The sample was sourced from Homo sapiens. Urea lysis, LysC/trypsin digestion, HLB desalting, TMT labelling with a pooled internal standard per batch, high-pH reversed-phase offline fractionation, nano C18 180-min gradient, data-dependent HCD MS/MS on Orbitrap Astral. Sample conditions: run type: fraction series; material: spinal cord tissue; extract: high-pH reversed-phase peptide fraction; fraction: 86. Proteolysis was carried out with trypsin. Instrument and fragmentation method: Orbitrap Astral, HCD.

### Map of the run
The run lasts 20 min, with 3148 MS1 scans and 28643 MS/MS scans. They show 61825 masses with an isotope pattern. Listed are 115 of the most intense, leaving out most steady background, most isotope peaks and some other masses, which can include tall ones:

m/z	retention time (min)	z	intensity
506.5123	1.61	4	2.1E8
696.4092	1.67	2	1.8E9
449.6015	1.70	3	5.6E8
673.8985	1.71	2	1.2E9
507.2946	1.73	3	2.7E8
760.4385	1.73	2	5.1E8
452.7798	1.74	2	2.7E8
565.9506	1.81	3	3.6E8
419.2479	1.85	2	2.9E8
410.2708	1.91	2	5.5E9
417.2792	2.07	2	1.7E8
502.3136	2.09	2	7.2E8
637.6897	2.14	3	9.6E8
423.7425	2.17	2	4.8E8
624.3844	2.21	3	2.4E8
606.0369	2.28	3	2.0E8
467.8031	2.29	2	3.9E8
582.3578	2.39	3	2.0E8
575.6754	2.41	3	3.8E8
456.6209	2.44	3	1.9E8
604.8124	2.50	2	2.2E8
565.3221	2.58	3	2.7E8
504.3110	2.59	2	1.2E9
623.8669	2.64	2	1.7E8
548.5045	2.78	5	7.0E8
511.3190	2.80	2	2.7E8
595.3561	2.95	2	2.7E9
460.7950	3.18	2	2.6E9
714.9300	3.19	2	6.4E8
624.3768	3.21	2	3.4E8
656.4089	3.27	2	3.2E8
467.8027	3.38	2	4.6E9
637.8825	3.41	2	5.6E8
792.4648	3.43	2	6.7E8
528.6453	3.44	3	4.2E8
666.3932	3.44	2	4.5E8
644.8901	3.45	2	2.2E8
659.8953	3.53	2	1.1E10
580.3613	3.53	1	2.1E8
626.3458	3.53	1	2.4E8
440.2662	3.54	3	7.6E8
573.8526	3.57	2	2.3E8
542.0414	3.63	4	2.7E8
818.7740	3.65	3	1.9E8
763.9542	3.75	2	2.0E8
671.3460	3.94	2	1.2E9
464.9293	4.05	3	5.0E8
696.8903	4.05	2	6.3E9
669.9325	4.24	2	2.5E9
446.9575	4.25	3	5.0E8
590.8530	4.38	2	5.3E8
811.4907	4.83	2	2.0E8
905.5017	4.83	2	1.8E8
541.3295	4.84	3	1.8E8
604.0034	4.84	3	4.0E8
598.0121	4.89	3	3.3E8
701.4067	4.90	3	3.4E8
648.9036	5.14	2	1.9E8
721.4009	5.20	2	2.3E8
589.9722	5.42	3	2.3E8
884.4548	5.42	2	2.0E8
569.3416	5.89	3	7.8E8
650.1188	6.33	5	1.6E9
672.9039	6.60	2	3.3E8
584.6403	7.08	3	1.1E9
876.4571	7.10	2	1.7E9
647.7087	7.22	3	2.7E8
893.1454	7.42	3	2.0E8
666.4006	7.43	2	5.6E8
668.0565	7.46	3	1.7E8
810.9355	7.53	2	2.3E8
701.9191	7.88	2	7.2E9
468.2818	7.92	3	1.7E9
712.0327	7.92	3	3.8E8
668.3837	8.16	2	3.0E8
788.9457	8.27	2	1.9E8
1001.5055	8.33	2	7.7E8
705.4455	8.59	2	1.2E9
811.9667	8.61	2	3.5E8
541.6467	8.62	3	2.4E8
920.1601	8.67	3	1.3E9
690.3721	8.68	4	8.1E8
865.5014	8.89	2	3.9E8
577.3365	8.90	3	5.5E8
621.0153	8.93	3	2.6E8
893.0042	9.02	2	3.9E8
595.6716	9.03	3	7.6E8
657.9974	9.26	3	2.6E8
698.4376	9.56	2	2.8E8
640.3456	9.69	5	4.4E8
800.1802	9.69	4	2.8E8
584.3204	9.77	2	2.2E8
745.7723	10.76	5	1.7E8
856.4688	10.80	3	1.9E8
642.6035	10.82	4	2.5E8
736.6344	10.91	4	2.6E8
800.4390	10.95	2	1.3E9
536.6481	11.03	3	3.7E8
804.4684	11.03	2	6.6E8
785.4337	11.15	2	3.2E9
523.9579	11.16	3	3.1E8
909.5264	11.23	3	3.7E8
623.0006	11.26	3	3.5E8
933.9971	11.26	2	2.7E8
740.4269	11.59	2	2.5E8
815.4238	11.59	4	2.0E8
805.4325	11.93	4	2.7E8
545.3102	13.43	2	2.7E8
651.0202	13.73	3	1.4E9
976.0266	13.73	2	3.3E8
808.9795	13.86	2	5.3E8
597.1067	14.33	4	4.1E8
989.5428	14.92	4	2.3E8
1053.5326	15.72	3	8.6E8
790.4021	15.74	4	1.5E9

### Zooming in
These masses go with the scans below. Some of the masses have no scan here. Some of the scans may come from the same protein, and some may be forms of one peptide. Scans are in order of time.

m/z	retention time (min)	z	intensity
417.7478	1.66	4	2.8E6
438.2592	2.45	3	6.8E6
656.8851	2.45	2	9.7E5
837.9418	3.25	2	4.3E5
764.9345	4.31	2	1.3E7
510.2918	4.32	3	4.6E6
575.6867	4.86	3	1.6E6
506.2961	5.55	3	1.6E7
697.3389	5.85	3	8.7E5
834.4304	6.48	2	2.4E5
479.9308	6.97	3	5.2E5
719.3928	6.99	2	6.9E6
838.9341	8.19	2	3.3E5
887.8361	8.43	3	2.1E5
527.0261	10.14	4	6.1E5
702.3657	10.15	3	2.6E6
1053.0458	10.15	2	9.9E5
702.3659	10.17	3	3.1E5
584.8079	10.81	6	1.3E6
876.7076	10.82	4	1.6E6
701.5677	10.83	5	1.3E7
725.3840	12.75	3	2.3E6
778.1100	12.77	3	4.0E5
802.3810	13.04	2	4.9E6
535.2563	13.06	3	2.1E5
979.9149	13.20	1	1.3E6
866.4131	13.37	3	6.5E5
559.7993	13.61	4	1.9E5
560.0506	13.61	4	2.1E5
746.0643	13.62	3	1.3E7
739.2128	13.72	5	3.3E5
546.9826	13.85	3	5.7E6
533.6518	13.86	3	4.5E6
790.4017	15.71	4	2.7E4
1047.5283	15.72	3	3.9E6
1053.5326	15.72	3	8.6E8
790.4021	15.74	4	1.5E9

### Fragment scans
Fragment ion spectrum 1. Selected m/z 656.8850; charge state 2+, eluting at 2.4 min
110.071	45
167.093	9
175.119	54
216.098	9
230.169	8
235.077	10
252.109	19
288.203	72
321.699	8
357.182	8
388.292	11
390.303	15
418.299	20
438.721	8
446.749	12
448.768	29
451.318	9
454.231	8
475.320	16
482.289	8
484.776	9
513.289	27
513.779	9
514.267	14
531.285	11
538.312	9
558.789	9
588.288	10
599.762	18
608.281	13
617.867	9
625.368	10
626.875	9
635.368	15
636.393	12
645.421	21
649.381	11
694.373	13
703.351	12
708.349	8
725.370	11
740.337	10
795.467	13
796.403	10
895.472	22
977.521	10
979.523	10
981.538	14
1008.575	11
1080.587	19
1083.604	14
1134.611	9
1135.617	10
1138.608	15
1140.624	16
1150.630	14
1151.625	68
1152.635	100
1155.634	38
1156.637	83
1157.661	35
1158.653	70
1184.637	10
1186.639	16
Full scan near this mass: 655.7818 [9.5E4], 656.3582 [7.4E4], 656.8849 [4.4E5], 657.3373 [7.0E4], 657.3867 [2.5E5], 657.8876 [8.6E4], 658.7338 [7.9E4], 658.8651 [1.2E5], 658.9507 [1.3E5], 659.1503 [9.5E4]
Candidate: [TMTpro]-LGLGHNQ[Deamidated]IR - 0.95
Fragment annotation: [(175.119, "y1"), (288.203, "y2"), (531.285, "y4"), (725.370, "y6"), (895.472, "y8"), (418.299, "b1"), (475.320, "b2"), (645.421, "b4"), (448.768, "b6(2+)"), (513.289, "b7(2+)"), (514.267, "y4-NH3"), (708.349, "y6-NH3"), (390.303, "a1"), (110.071, "H immonium")]

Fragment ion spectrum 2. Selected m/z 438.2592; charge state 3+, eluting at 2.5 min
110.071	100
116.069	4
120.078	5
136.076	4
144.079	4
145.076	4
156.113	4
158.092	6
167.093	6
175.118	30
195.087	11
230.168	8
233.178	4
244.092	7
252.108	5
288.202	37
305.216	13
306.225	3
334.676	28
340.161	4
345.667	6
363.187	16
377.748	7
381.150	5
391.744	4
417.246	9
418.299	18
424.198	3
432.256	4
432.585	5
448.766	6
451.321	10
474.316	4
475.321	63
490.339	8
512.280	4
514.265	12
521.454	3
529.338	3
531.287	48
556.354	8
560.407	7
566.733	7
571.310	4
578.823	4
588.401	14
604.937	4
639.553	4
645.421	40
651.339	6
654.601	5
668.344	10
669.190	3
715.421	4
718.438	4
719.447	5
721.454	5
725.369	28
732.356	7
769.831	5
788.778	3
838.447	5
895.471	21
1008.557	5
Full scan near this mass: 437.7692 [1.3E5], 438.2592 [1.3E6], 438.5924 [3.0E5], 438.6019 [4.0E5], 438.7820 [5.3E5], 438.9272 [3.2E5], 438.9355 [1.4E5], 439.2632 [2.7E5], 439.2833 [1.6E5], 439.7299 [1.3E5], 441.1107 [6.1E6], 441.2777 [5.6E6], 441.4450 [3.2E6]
The same neutral mass as scan 1, at another charge and at about the same time. Shared peaks include scan 1's b2, b4, b6(2+), y1, y2, y4, y6 and y8.
Candidate: [TMTpro]-LGLGHNQ[Deamidated]IR - 0.99
Fragment annotation: [(175.118, "y1"), (288.202, "y2"), (417.246, "y3"), (531.287, "y4"), (668.344, "y5"), (334.676, "y5(2+)"), (725.369, "y6"), (363.187, "y6(2+)"), (838.447, "y7"), (895.471, "y8"), (418.299, "b1"), (475.321, "b2"), (588.401, "b3"), (645.421, "b4"), (391.744, "b5(2+)"), (448.766, "b6(2+)"), (158.092, "y1-NH3"), (514.265, "y4-NH3"), (560.407, "a3"), (432.256, "prec-H2O(3+)"), (432.585, "prec-NH3(3+)"), (167.093, "GH-CO internal"), (195.087, "GH internal"), (244.092, "NQ[Deamidated] internal"), (252.108, "HN internal"), (381.150, "HNQ[Deamidated] internal"), (110.071, "H immonium"), (305.216, "cleaved tag")]

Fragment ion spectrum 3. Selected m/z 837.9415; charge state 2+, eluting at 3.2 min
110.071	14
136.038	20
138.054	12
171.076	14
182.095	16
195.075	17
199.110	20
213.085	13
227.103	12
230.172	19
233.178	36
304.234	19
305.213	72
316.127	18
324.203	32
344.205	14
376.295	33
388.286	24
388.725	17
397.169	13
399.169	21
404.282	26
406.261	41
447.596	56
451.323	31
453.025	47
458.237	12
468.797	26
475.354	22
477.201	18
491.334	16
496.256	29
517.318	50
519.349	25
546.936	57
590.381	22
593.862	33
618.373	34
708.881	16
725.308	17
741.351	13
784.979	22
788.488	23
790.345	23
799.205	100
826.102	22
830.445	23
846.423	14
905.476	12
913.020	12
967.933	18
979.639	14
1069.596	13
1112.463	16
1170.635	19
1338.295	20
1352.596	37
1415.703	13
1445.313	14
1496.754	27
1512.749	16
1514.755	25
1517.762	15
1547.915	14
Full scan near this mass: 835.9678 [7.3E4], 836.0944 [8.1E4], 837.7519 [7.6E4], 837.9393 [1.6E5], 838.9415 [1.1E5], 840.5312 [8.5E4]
Candidate: unidentified

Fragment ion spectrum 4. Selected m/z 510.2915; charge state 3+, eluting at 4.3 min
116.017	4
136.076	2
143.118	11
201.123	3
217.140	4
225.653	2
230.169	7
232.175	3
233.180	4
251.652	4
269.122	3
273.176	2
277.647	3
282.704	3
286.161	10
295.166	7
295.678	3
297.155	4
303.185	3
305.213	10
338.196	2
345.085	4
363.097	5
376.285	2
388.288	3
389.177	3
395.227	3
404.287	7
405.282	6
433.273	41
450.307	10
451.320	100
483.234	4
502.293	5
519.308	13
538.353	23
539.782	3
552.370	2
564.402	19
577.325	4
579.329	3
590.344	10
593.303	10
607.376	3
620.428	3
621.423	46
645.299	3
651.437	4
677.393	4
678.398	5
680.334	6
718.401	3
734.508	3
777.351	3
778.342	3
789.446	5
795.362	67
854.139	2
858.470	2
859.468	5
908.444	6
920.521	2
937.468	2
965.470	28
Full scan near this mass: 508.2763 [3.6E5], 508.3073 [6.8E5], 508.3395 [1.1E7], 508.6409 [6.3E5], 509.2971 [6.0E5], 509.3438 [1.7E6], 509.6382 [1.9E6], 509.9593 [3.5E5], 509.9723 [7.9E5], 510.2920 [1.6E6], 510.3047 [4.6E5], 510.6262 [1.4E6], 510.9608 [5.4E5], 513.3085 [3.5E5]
Candidate: [TMTpro]-QC[Carbamidomethyl]SDLGLK[TMTpro] - 0.99
Fragment annotation: [(451.320, "y1"), (564.402, "y2"), (282.704, "y2(2+)"), (621.423, "y3"), (734.508, "y4"), (433.273, "b1"), (593.303, "b2"), (680.334, "b3"), (795.362, "b4"), (908.444, "b5"), (965.470, "b6"), (777.351, "b4-H2O"), (778.342, "b4-NH3"), (937.468, "a6"), (345.085, "C[Carbamidomethyl]SD-H2O internal"), (363.097, "C[Carbamidomethyl]SD internal"), (305.213, "cleaved tag")]

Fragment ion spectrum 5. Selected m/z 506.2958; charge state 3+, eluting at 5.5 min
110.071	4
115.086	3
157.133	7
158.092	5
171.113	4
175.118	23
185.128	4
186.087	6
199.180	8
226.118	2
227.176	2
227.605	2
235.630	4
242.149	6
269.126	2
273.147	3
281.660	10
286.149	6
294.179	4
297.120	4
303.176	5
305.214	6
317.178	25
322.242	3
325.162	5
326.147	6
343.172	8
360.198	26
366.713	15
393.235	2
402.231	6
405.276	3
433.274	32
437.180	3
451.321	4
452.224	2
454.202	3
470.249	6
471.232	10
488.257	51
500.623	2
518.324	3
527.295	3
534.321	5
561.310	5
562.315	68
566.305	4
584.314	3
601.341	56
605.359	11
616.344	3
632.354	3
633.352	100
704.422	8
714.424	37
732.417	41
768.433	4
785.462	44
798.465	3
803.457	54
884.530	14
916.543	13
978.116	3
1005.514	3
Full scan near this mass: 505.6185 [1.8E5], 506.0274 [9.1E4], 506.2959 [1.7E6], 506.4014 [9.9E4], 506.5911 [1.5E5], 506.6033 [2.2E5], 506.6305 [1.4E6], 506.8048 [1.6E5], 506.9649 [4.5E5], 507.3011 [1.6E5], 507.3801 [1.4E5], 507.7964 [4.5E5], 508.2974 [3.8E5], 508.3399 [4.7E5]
Candidate: [TMTpro]-QEAVALLQGQR - 0.99
Fragment annotation: [(175.118, "y1"), (303.176, "y2"), (360.198, "y3"), (488.257, "y4"), (601.341, "y5"), (714.424, "y6"), (785.462, "y7"), (393.235, "y7(2+)"), (884.530, "y8"), (433.274, "b1"), (562.315, "b2"), (633.352, "b3"), (732.417, "b4"), (803.457, "b5"), (916.543, "b6"), (158.092, "y1-NH3"), (286.149, "y2-NH3"), (343.172, "y3-NH3"), (470.249, "y4-H2O"), (471.232, "y4-NH3"), (584.314, "y5-NH3"), (768.433, "y7-NH3"), (405.276, "a1"), (534.321, "a2"), (605.359, "a3"), (704.422, "a4"), (500.623, "prec-NH3(3+)"), (157.133, "AL-CO internal"), (171.113, "AV internal"), (185.128, "AL internal"), (186.087, "QG internal"), (199.180, "LL-CO internal"), (227.176, "LL internal"), (242.149, "LQ internal"), (305.214, "cleaved tag")]

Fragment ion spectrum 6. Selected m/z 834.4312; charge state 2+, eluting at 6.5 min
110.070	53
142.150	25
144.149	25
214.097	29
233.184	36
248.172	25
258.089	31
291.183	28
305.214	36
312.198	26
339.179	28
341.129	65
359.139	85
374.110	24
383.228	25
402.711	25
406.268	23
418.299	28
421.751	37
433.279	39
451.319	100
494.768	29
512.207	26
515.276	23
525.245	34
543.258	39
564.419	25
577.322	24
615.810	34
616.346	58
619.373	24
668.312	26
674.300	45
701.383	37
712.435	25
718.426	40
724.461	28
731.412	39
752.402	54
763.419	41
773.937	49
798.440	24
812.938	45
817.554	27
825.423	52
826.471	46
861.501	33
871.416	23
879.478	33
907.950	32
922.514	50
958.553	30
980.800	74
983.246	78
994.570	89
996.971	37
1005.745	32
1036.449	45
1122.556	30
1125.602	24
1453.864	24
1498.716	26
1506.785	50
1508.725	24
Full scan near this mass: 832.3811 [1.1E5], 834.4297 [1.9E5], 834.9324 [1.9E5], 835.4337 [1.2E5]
Candidate: C[Carbamidomethyl]PTLAMPANGGFK[TMTpro] - 0.99
Fragment annotation: [(451.319, "y1"), (712.435, "y4"), (826.471, "y5"), (994.570, "y7"), (1125.602, "y8"), (258.089, "b2"), (359.139, "b3"), (543.258, "b5"), (674.300, "b6"), (341.129, "b3-H2O"), (525.245, "b5-H2O"), (825.423, "prec-H2O(2+)"), (383.228, "PTLA internal"), (305.214, "cleaved tag")]

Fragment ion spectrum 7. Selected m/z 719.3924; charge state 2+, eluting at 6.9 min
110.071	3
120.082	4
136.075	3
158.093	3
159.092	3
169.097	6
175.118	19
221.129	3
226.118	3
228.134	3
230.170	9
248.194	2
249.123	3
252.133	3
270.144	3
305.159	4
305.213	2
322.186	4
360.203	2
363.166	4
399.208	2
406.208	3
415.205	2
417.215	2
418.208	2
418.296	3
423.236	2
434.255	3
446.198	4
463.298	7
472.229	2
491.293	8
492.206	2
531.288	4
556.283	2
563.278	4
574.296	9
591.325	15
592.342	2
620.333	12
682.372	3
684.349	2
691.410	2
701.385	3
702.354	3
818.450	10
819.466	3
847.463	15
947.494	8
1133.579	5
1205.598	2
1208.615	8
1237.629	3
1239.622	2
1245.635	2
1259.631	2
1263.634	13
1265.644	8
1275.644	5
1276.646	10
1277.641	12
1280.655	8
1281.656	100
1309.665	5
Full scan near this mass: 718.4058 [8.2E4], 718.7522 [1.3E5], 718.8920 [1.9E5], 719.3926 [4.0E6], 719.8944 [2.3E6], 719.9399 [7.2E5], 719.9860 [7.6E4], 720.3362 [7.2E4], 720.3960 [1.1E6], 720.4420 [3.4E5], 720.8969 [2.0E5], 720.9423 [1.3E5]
Candidate: [TMTpro]-WEVQPATFR - 0.99
Fragment annotation: [(175.118, "y1"), (322.186, "y2"), (423.236, "y3"), (591.325, "y5"), (818.450, "y7"), (947.494, "y8"), (491.293, "b1"), (620.333, "b2"), (847.463, "b4"), (158.093, "y1-NH3"), (305.159, "y2-NH3"), (406.208, "y3-NH3"), (574.296, "y5-NH3"), (702.354, "y6-NH3"), (701.385, "b3-H2O"), (463.298, "a1"), (592.342, "a2"), (691.410, "a3"), (819.466, "a4"), (252.133, "PAT-H2O internal"), (270.144, "PAT internal"), (417.215, "PATF internal"), (120.082, "F immonium"), (159.092, "W immonium"), (305.213, "cleaved tag")]

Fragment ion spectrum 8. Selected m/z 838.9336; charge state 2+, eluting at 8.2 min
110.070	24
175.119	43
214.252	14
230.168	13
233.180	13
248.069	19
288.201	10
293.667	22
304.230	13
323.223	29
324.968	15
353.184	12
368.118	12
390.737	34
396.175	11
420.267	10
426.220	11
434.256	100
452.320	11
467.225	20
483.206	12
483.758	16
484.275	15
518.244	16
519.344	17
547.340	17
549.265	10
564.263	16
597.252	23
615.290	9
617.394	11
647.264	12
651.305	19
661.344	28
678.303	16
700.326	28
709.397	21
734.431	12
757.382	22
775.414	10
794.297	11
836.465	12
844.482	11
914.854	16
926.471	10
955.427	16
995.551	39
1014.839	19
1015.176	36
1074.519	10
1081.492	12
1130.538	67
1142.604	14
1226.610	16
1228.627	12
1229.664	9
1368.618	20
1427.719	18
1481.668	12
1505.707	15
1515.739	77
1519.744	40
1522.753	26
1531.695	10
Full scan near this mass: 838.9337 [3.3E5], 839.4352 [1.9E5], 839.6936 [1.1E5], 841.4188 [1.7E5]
Candidate: [TMTpro]-EIPSYTFSC[Carbamidomethyl]IR - 0.99
Fragment annotation: [(175.119, "y1"), (288.201, "y2"), (1130.538, "y9"), (434.256, "b1"), (547.340, "b2"), (1142.604, "b7"), (518.244, "y4-NH3"), (519.344, "a2")]

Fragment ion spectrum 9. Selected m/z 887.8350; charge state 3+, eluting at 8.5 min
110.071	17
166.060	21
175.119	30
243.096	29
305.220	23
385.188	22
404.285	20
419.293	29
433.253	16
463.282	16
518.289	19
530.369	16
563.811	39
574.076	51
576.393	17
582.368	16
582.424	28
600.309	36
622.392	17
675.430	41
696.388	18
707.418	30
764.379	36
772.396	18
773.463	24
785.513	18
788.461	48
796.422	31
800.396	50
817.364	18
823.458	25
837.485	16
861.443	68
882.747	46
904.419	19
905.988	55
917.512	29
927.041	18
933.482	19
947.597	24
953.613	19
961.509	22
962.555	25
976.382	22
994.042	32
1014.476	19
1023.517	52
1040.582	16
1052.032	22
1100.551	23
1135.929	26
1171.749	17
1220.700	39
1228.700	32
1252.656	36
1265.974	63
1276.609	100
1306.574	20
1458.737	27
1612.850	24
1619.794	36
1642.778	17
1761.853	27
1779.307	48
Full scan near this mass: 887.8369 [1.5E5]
Candidate: unassigned

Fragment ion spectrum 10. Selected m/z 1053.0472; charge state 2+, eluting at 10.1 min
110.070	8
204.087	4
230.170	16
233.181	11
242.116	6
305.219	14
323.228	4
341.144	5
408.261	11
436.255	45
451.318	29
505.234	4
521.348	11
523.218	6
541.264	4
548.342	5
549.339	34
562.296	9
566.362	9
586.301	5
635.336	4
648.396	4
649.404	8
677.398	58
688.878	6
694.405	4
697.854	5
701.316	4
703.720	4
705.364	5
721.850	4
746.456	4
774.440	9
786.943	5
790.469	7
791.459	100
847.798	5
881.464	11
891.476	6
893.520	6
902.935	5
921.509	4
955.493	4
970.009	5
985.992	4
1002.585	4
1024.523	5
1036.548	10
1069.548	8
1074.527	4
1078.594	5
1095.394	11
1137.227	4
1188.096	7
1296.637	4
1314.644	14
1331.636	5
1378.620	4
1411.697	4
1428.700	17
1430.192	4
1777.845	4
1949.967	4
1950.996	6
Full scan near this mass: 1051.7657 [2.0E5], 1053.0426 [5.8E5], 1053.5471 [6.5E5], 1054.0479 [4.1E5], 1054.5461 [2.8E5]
Candidate: [TMTpro]-MLQPFDYDPNEK[TMTpro] - 0.99
Fragment annotation: [(451.318, "y1"), (694.405, "y3"), (791.459, "y4"), (1069.548, "y6"), (1331.636, "y8"), (1428.700, "y9"), (436.255, "b1"), (549.339, "b2"), (677.398, "b3"), (921.509, "b5"), (1036.548, "b6"), (1314.644, "b8"), (1411.697, "b9"), (1296.637, "b8-H2O"), (408.261, "a1"), (521.348, "a2"), (649.404, "a3"), (893.520, "a5"), (341.144, "PNE internal"), (523.218, "PFDY internal")]

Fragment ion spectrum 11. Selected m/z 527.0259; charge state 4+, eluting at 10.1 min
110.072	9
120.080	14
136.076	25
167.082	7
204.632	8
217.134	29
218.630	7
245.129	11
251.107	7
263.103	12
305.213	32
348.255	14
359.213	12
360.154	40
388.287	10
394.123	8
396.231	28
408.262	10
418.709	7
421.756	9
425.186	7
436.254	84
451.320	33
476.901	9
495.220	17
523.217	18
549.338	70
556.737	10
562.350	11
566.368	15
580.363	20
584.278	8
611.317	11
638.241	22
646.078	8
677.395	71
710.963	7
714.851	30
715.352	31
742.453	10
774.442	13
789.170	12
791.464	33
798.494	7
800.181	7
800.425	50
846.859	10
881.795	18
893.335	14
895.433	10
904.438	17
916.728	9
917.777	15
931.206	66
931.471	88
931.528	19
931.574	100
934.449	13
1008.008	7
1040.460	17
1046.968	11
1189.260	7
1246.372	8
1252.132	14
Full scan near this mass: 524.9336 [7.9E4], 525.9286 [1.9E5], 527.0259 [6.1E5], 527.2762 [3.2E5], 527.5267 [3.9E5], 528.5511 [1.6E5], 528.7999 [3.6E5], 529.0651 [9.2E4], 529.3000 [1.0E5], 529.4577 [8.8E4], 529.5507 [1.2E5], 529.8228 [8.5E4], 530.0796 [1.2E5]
The same neutral mass as scan 10, at another charge and at about the same time. The peaks in common include that scan's b1, b2, b3, y1 and y4.
Candidate: [TMTpro]-MLQPFDYDPNEK[TMTpro] - 0.99
Fragment annotation: [(451.320, "y1"), (580.363, "y2"), (791.464, "y4"), (396.231, "y4(2+)"), (714.851, "y9(2+)"), (436.254, "b1"), (549.338, "b2"), (677.395, "b3"), (774.442, "b4"), (562.350, "y2-H2O"), (584.278, "y7-NH3(2+)"), (408.262, "a1"), (360.154, "PFD internal"), (394.123, "DYD internal"), (523.217, "PFDY internal"), (638.241, "PFDYD internal"), (120.080, "F immonium"), (136.076, "Y immonium"), (305.213, "cleaved tag"), (715.352, "y9(2+) isotope")]

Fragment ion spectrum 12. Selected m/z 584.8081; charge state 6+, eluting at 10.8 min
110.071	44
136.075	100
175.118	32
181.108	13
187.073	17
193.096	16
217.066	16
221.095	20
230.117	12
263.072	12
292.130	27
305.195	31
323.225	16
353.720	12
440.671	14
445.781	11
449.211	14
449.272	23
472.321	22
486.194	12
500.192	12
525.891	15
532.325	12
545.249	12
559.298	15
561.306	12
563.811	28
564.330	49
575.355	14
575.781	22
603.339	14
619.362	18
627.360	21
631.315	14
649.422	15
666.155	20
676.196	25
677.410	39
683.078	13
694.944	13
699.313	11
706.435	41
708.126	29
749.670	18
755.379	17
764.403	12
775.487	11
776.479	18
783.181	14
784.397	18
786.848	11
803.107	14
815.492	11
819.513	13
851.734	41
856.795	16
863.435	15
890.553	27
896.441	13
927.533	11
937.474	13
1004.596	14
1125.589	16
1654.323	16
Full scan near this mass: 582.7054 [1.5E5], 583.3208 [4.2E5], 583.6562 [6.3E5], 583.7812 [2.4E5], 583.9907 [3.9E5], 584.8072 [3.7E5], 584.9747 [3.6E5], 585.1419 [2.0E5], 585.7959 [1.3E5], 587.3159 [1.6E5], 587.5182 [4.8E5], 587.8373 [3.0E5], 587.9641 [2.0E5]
Candidate: [TMTpro]-TTGIVM[Oxidation]DSGDGVTHTVPIYEGYALPHAILR - 0.90
Fragment annotation: [(175.118, "y1"), (472.321, "y4"), (305.195, "y5(2+)"), (706.435, "y6"), (353.720, "y6(2+)"), (819.513, "y7"), (890.553, "y8"), (445.781, "y8(2+)"), (564.330, "b3"), (677.410, "b4"), (776.479, "b5"), (1125.589, "b8"), (937.474, "b16-H2O(2+)"), (649.422, "a4"), (292.130, "GYA internal"), (532.325, "PHAIL internal"), (110.071, "H immonium"), (136.075, "Y immonium")]

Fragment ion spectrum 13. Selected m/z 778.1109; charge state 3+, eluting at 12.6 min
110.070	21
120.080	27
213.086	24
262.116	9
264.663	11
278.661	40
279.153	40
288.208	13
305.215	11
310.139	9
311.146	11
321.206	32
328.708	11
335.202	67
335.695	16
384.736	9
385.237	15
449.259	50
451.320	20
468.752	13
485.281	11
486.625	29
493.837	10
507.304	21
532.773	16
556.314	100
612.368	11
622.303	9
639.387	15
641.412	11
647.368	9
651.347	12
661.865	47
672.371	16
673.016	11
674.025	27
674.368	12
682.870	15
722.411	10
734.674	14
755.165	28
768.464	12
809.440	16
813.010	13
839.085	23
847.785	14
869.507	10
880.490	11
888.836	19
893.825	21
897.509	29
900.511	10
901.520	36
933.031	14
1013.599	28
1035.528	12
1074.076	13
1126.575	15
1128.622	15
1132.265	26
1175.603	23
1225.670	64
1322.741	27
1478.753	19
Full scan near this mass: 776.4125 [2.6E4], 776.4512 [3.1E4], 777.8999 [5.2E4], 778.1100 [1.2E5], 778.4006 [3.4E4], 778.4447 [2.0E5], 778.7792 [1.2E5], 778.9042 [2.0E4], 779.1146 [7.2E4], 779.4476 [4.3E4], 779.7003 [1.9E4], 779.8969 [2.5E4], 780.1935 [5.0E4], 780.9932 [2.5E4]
Candidate: [TMTpro]-NHLVEIPPN[Deamidated]LPSSLVELR - 0.99
Fragment annotation: [(900.511, "y8"), (1013.599, "y9"), (507.304, "y9(2+)"), (1128.622, "y10"), (1225.670, "y11"), (1322.741, "y12"), (661.865, "y12(2+)"), (556.314, "b2"), (278.661, "b2(2+)"), (335.202, "b3(2+)"), (768.464, "b4"), (384.736, "b4(2+)"), (897.509, "b5"), (449.259, "b5(2+)"), (612.368, "y5-NH3"), (880.490, "b5-NH3"), (641.412, "a3"), (869.507, "a5"), (213.086, "PN[Deamidated] internal"), (310.139, "PPN[Deamidated] internal"), (110.070, "H immonium"), (305.215, "cleaved tag")]

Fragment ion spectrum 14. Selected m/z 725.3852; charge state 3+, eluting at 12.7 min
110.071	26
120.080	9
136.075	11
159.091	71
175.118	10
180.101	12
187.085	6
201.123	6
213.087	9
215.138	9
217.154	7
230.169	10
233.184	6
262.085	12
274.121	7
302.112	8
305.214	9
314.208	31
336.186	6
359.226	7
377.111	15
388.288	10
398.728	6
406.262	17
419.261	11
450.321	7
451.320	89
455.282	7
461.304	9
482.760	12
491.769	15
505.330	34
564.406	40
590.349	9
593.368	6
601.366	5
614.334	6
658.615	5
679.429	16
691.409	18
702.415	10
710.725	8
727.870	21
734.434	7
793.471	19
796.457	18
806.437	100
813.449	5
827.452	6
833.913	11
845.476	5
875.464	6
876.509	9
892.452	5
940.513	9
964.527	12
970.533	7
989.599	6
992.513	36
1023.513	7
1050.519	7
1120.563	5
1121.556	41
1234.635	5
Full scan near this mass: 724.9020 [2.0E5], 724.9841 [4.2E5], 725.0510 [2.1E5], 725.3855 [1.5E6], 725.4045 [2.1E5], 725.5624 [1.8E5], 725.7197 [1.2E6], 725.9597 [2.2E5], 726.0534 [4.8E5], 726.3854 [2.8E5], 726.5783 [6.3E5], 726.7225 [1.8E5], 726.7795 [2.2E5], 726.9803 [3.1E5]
Candidate: [TMTpro]-TVWDWELM[Oxidation]NDIK[TMTpro] - 0.99
Fragment annotation: [(451.320, "y1"), (564.406, "y2"), (679.429, "y3"), (793.471, "y4"), (940.513, "y5"), (406.262, "b1"), (505.330, "b2"), (691.409, "b3"), (806.437, "b4"), (992.513, "b5"), (1121.556, "b6"), (1234.635, "b7"), (876.509, "y5-CH4SO"), (989.599, "y6-CH4SO"), (262.085, "M[Oxidation]N internal"), (302.112, "WD internal"), (377.111, "M[Oxidation]ND internal"), (159.091, "W immonium"), (305.214, "cleaved tag")]

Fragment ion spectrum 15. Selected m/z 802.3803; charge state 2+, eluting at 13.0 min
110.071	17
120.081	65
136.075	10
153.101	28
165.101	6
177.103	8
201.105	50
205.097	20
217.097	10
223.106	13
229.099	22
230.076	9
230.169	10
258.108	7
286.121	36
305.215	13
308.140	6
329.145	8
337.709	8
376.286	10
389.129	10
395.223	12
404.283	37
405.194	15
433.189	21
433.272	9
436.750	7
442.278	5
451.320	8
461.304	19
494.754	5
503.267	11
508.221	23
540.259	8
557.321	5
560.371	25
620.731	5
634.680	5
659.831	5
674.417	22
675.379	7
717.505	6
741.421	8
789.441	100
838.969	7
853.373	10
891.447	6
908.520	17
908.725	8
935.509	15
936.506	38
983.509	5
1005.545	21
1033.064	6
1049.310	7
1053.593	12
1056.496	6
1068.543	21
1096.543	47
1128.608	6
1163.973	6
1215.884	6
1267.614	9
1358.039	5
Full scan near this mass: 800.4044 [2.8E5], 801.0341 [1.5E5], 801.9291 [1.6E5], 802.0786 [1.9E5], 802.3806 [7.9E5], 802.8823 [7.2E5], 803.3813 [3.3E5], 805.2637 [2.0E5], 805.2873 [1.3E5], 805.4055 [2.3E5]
Candidate: [TMTpro]-VGVNDFC[Carbamidomethyl]PMGFG - 0.99
Fragment annotation: [(223.106, "y2"), (508.221, "y5"), (404.283, "b1"), (461.304, "b2"), (560.371, "b3"), (674.417, "b4"), (789.441, "b5"), (936.506, "b6"), (1096.543, "b7"), (205.097, "y2-H2O"), (376.286, "a1"), (908.520, "a6"), (1068.543, "a7"), (201.105, "PM-CO internal"), (229.099, "PM internal"), (230.076, "ND internal"), (286.121, "PMG internal"), (329.145, "VND internal"), (389.129, "C[Carbamidomethyl]PM internal"), (433.189, "PMGF internal"), (120.081, "F immonium"), (305.215, "cleaved tag")]

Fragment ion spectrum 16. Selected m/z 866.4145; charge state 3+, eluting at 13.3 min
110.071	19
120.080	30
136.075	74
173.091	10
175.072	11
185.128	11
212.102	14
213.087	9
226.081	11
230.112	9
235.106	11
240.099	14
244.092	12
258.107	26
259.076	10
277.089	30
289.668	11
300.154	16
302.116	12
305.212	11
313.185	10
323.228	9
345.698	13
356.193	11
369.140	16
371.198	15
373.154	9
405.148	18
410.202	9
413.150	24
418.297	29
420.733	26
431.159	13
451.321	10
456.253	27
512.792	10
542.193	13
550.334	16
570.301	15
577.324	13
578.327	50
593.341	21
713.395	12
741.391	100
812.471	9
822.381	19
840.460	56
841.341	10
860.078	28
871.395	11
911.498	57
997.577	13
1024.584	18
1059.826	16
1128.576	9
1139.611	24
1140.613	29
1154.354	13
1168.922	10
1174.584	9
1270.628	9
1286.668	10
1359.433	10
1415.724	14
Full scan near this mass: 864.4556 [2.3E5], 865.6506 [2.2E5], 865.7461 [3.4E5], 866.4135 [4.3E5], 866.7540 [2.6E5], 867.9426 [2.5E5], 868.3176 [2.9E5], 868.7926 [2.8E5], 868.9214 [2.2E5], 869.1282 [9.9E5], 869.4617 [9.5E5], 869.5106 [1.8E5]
Candidate: [TMTpro]-LC[Carbamidomethyl]YVALDFEQEMATAASSSSL - 0.90
Fragment annotation: [(418.297, "b1"), (578.327, "b2"), (741.391, "b3"), (840.460, "b4"), (911.498, "b5"), (1024.584, "b6"), (1139.611, "b7"), (1286.668, "b8"), (1415.724, "b9"), (550.334, "a2"), (713.395, "a3"), (812.471, "a4"), (173.091, "AT internal"), (175.072, "SS internal"), (185.128, "AL internal"), (212.102, "AAS-H2O internal"), (230.112, "AAS internal"), (240.099, "EQ-H2O internal"), (258.107, "EQ internal"), (300.154, "ALD internal"), (120.080, "F immonium"), (136.075, "Y immonium"), (305.212, "cleaved tag"), (1140.613, "b7 isotope")]

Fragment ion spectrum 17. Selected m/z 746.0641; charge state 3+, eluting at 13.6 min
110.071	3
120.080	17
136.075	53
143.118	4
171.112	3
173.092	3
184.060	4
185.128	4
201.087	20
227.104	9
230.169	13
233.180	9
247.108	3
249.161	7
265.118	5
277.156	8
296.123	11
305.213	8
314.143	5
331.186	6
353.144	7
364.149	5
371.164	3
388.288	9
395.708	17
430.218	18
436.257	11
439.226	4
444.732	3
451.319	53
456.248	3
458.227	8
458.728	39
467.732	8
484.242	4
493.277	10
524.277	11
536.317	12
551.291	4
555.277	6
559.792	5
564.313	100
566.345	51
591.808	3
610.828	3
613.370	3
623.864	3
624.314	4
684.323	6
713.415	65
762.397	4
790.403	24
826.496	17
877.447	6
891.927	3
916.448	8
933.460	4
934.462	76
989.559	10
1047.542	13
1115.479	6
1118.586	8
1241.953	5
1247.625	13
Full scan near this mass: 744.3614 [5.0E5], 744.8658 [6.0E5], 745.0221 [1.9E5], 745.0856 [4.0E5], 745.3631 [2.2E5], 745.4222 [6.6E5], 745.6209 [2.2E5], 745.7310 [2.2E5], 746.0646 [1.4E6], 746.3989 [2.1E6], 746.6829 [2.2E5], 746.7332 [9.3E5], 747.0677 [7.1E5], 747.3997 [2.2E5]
Candidate: [TMTpro]-MGAPESGLAEYLFDK[TMTpro] - 0.99
Fragment annotation: [(451.319, "y1"), (566.345, "y2"), (713.415, "y3"), (826.496, "y4"), (989.559, "y5"), (436.257, "b1"), (493.277, "b2"), (564.313, "b3"), (790.403, "b5"), (877.447, "b6"), (934.462, "b7"), (1047.542, "b8"), (1118.586, "b9"), (1247.625, "b10"), (551.291, "y6-NH3(2+)"), (916.448, "b7-H2O"), (536.317, "a3"), (143.118, "GL-CO internal"), (171.112, "GL internal"), (173.092, "AE-CO internal"), (185.128, "LA internal"), (201.087, "AE internal"), (227.104, "PE internal"), (249.161, "YL-CO internal"), (277.156, "YL internal"), (364.149, "AEY internal"), (484.242, "PESGL internal"), (555.277, "PESGLA internal"), (120.080, "F immonium"), (136.075, "Y immonium"), (305.213, "cleaved tag")]

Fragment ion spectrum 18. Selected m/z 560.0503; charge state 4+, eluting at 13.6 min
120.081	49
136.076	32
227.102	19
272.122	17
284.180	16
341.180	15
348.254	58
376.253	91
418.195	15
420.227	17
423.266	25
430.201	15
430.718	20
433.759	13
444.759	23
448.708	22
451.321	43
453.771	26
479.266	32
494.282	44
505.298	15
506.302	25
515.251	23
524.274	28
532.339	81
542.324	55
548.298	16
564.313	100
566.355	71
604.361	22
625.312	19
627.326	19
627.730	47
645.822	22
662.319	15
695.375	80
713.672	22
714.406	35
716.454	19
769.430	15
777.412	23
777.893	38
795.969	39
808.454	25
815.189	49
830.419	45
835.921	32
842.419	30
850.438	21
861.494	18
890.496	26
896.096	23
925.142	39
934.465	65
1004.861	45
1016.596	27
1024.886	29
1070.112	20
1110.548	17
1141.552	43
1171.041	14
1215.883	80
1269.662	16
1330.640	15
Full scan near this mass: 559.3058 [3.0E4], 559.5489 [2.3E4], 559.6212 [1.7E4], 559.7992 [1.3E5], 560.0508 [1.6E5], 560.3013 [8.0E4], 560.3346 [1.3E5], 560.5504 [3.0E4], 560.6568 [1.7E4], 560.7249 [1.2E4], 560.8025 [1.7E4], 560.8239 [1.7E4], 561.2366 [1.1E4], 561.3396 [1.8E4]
Candidate: [TMTpro]-MGAPESGLAEYLFDK[TMTpro] via the M+1 peak - 0.70
Fragment annotation: [(451.321, "y1"), (566.355, "y2"), (564.313, "b3"), (934.465, "b7"), (120.081, "F immonium"), (136.076, "Y immonium")]

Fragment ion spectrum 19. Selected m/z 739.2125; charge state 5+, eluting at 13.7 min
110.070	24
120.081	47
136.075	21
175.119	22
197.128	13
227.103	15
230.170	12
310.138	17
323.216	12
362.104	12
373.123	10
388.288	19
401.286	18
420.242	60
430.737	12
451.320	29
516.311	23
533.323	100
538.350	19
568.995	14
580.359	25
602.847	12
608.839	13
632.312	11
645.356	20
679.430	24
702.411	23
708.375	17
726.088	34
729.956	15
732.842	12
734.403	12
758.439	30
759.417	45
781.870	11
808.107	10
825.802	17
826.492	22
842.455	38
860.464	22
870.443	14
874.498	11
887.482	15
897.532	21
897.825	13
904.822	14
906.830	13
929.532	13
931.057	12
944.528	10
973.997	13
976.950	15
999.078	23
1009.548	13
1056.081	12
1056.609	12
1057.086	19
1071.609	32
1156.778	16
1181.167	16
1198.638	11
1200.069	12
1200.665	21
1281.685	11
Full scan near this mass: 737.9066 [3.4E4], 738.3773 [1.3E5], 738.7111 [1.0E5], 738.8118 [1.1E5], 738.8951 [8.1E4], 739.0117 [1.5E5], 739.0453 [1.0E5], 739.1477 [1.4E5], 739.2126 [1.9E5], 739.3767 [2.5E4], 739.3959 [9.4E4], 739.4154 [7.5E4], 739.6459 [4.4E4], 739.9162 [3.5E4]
Candidate: [TMTpro]-DLPETLNELHLDHNK[TMTpro]IQAIELEDLLR via the M+2 peak - 0.95
Fragment annotation: [(175.119, "y1"), (401.286, "y3"), (516.311, "y4"), (645.356, "y5"), (758.439, "y6"), (887.482, "y7"), (1071.609, "y9"), (1056.081, "y15(2+)"), (1181.167, "y17(2+)"), (420.242, "b1"), (533.323, "b2"), (759.417, "b4"), (860.464, "b5"), (870.443, "y7-NH3"), (842.455, "b5-H2O"), (1198.638, "b8-H2O"), (110.070, "H immonium")]

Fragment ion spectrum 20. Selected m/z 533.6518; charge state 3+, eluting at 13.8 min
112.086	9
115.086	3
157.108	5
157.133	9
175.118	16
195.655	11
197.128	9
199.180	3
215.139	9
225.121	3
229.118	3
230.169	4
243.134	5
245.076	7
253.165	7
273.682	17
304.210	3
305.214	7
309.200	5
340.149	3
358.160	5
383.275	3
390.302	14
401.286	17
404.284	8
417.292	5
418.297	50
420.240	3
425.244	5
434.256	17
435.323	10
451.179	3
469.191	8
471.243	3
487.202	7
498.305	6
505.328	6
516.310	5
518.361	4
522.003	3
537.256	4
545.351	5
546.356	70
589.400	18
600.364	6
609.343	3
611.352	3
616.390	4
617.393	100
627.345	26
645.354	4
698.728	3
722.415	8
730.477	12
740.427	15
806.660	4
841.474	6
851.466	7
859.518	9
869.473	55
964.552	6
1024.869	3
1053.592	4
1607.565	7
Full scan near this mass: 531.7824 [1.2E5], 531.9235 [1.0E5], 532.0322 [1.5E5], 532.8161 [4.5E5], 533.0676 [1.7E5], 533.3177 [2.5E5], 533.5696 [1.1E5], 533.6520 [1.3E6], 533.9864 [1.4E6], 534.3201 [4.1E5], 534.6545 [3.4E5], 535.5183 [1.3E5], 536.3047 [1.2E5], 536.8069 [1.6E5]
Candidate: none found

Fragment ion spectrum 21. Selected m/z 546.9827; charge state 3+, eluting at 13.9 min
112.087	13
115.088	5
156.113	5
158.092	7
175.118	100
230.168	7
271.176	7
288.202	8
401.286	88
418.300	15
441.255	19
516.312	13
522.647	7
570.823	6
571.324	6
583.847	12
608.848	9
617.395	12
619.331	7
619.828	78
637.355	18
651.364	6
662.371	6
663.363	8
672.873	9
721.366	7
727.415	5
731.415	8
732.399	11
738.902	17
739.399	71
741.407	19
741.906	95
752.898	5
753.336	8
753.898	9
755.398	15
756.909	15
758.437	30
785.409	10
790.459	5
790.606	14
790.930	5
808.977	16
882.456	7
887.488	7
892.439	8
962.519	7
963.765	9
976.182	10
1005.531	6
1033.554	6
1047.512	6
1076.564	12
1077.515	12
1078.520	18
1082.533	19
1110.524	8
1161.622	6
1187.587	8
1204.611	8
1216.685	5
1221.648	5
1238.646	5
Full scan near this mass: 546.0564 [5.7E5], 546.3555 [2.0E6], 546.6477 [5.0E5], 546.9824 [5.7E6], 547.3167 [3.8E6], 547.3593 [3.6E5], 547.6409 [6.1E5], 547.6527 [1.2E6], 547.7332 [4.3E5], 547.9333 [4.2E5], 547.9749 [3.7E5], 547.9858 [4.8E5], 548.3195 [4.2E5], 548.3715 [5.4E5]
Candidate: [TMTpro]-IQAIELEDLLR with a sodium ion in place of a proton (+21.982 Da); the site is not settled - 0.90
Fragment annotation: [(175.118, "y1"), (288.202, "y2"), (401.286, "y3"), (516.312, "y4"), (758.437, "y6"), (1221.648, "y10"), (418.300, "b1"), (617.395, "b3"), (1238.646, "b8"), (158.092, "y1-NH3"), (271.176, "y2-NH3"), (741.407, "y6-NH3"), (892.439, "y7-NH3"), (1076.564, "y9-NH3"), (1204.611, "y10-NH3"), (112.087, "R-NH3 immonium")]

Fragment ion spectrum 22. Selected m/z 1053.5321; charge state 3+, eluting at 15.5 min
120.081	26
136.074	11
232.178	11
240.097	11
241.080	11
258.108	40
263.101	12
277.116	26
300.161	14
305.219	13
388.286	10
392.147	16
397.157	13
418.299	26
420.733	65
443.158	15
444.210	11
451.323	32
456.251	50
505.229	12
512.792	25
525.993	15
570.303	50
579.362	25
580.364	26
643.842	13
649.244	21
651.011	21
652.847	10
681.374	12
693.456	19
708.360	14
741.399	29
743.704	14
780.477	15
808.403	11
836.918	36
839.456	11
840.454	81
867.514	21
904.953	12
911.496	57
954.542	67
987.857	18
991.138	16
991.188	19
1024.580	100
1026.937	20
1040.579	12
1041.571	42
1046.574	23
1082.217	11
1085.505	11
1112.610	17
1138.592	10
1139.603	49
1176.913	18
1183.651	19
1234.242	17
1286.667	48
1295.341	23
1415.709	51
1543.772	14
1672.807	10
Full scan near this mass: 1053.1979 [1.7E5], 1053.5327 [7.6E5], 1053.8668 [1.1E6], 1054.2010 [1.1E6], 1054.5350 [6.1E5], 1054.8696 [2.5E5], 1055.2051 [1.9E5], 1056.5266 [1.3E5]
Compared with scan 16, the neutral mass is about 561.35 Da heavier. The peaks in common include that scan's b1, b3, b4, b5, b6, b7, b8 and b9.
Candidate: [TMTpro]-LC[Carbamidomethyl]YVALDFEQEMATAASSSSLEK[TMTpro] - 0.99
Fragment annotation: [(451.323, "y1"), (580.364, "y2"), (693.456, "y3"), (780.477, "y4"), (867.514, "y5"), (954.542, "y6"), (1041.571, "y7"), (1112.610, "y8"), (1183.651, "y9"), (808.403, "y13(2+)"), (418.299, "b1"), (741.399, "b3"), (840.454, "b4"), (911.496, "b5"), (1024.580, "b6"), (1139.603, "b7"), (1286.667, "b8"), (1415.709, "b9"), (1543.772, "b10"), (1672.807, "b11"), (240.097, "EQ-H2O internal"), (258.108, "EQ internal"), (263.101, "DF internal"), (277.116, "FE internal"), (392.147, "DFE internal"), (505.229, "LDFE internal"), (120.081, "F immonium"), (136.074, "Y immonium")]

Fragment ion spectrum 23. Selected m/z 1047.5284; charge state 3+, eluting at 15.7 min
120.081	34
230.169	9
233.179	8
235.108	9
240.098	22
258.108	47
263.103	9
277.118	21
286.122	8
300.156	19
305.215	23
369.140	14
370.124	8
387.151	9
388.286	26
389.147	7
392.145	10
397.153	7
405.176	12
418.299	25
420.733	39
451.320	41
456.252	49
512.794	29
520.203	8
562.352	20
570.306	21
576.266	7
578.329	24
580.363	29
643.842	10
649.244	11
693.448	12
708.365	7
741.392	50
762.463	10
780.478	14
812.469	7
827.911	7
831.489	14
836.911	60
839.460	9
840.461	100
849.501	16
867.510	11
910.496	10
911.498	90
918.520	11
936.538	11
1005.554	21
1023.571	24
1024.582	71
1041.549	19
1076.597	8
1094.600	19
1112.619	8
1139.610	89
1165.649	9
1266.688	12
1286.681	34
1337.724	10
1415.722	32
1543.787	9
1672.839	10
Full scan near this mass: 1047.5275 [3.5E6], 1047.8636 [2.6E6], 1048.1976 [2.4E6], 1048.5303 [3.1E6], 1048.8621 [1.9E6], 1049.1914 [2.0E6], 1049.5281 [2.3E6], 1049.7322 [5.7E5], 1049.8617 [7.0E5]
Candidate: unassigned

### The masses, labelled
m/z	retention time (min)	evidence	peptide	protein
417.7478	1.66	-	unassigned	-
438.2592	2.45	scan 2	[TMTpro]-LGLGHNQ[Deamidated]IR	BGN
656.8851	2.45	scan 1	[TMTpro]-LGLGHNQ[Deamidated]IR	BGN
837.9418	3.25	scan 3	unassigned	-
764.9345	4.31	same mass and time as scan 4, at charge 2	[TMTpro]-QC[Carbamidomethyl]SDLGLK[TMTpro]	BGN
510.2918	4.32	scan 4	[TMTpro]-QC[Carbamidomethyl]SDLGLK[TMTpro]	BGN
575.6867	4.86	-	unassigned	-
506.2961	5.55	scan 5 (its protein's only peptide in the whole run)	[TMTpro]-QEAVALLQGQR	CRK (rests on one peptide)
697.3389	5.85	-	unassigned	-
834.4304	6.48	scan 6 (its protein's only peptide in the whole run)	C[Carbamidomethyl]PTLAMPANGGFK[TMTpro]	SRPX (rests on one peptide)
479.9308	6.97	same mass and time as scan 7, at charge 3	[TMTpro]-WEVQPATFR	BGN
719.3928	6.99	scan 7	[TMTpro]-WEVQPATFR	BGN
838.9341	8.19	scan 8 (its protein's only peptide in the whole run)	[TMTpro]-EIPSYTFSC[Carbamidomethyl]IR	ECM2 (rests on one peptide)
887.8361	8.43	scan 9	unassigned	-
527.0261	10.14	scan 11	[TMTpro]-MLQPFDYDPNEK[TMTpro]	VAPB (or a close relative)
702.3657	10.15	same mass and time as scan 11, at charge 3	[TMTpro]-MLQPFDYDPNEK[TMTpro]	VAPB (or a close relative)
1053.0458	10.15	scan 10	[TMTpro]-MLQPFDYDPNEK[TMTpro]	VAPB (or a close relative)
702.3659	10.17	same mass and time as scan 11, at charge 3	[TMTpro]-MLQPFDYDPNEK[TMTpro]	VAPB (or a close relative)
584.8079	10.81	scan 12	[TMTpro]-TTGIVM[Oxidation]DSGDGVTHTVPIYEGYALPHAILR	ACTB (or a close relative)
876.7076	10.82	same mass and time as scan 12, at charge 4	[TMTpro]-TTGIVM[Oxidation]DSGDGVTHTVPIYEGYALPHAILR	ACTB (or a close relative)
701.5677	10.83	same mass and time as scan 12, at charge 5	[TMTpro]-TTGIVM[Oxidation]DSGDGVTHTVPIYEGYALPHAILR	ACTB (or a close relative)
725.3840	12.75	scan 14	[TMTpro]-TVWDWELM[Oxidation]NDIK[TMTpro]	HSP90B1
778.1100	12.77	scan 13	[TMTpro]-NHLVEIPPN[Deamidated]LPSSLVELR	BGN
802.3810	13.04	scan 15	[TMTpro]-VGVNDFC[Carbamidomethyl]PMGFG	BGN
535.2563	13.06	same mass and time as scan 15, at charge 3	[TMTpro]-VGVNDFC[Carbamidomethyl]PMGFG	BGN
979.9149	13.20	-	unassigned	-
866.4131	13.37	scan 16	[TMTpro]-LC[Carbamidomethyl]YVALDFEQEMATAASSSSL	ACTB (or a close relative)
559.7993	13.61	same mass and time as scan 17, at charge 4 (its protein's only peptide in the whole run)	[TMTpro]-MGAPESGLAEYLFDK[TMTpro]	FTH1 (rests on one peptide)
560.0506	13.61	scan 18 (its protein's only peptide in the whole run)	[TMTpro]-MGAPESGLAEYLFDK[TMTpro] via the M+1 peak (uncertain)	FTH1, if the peptide is right (rests on one peptide)
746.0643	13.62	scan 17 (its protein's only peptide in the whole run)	[TMTpro]-MGAPESGLAEYLFDK[TMTpro]	FTH1 (rests on one peptide)
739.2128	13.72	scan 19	[TMTpro]-DLPETLNELHLDHNK[TMTpro]IQAIELEDLLR via the M+2 peak	BGN
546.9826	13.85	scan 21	[TMTpro]-IQAIELEDLLR and a sodium ion in place of a proton (+21.982 Da), position not fixed by the fragments	BGN
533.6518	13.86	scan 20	unassigned	-
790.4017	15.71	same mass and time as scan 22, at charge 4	[TMTpro]-LC[Carbamidomethyl]YVALDFEQEMATAASSSSLEK[TMTpro]	ACTB (or a close relative)
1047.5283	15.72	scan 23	unassigned	-
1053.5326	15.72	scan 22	[TMTpro]-LC[Carbamidomethyl]YVALDFEQEMATAASSSSLEK[TMTpro]	ACTB (or a close relative)
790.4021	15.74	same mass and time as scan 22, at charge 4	[TMTpro]-LC[Carbamidomethyl]YVALDFEQEMATAASSSSLEK[TMTpro]	ACTB (or a close relative)

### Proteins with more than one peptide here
- Scans 1, 2, 4, 7, 13, 15, 19 and 21: 7 peptides of Biglycan (BGN, P21810). These scans cover residues 75-82, 148-165, 226-251, 258-266, 315-326 and 345-353 of its 368 residues.
- Scans 12, 16 and 22: 3 peptides of Actin, cytoplasmic 1 (ACTB, P60709). These scans cover residues 148-177 and 216-238 of its 375 residues. Each could also come from a close relative.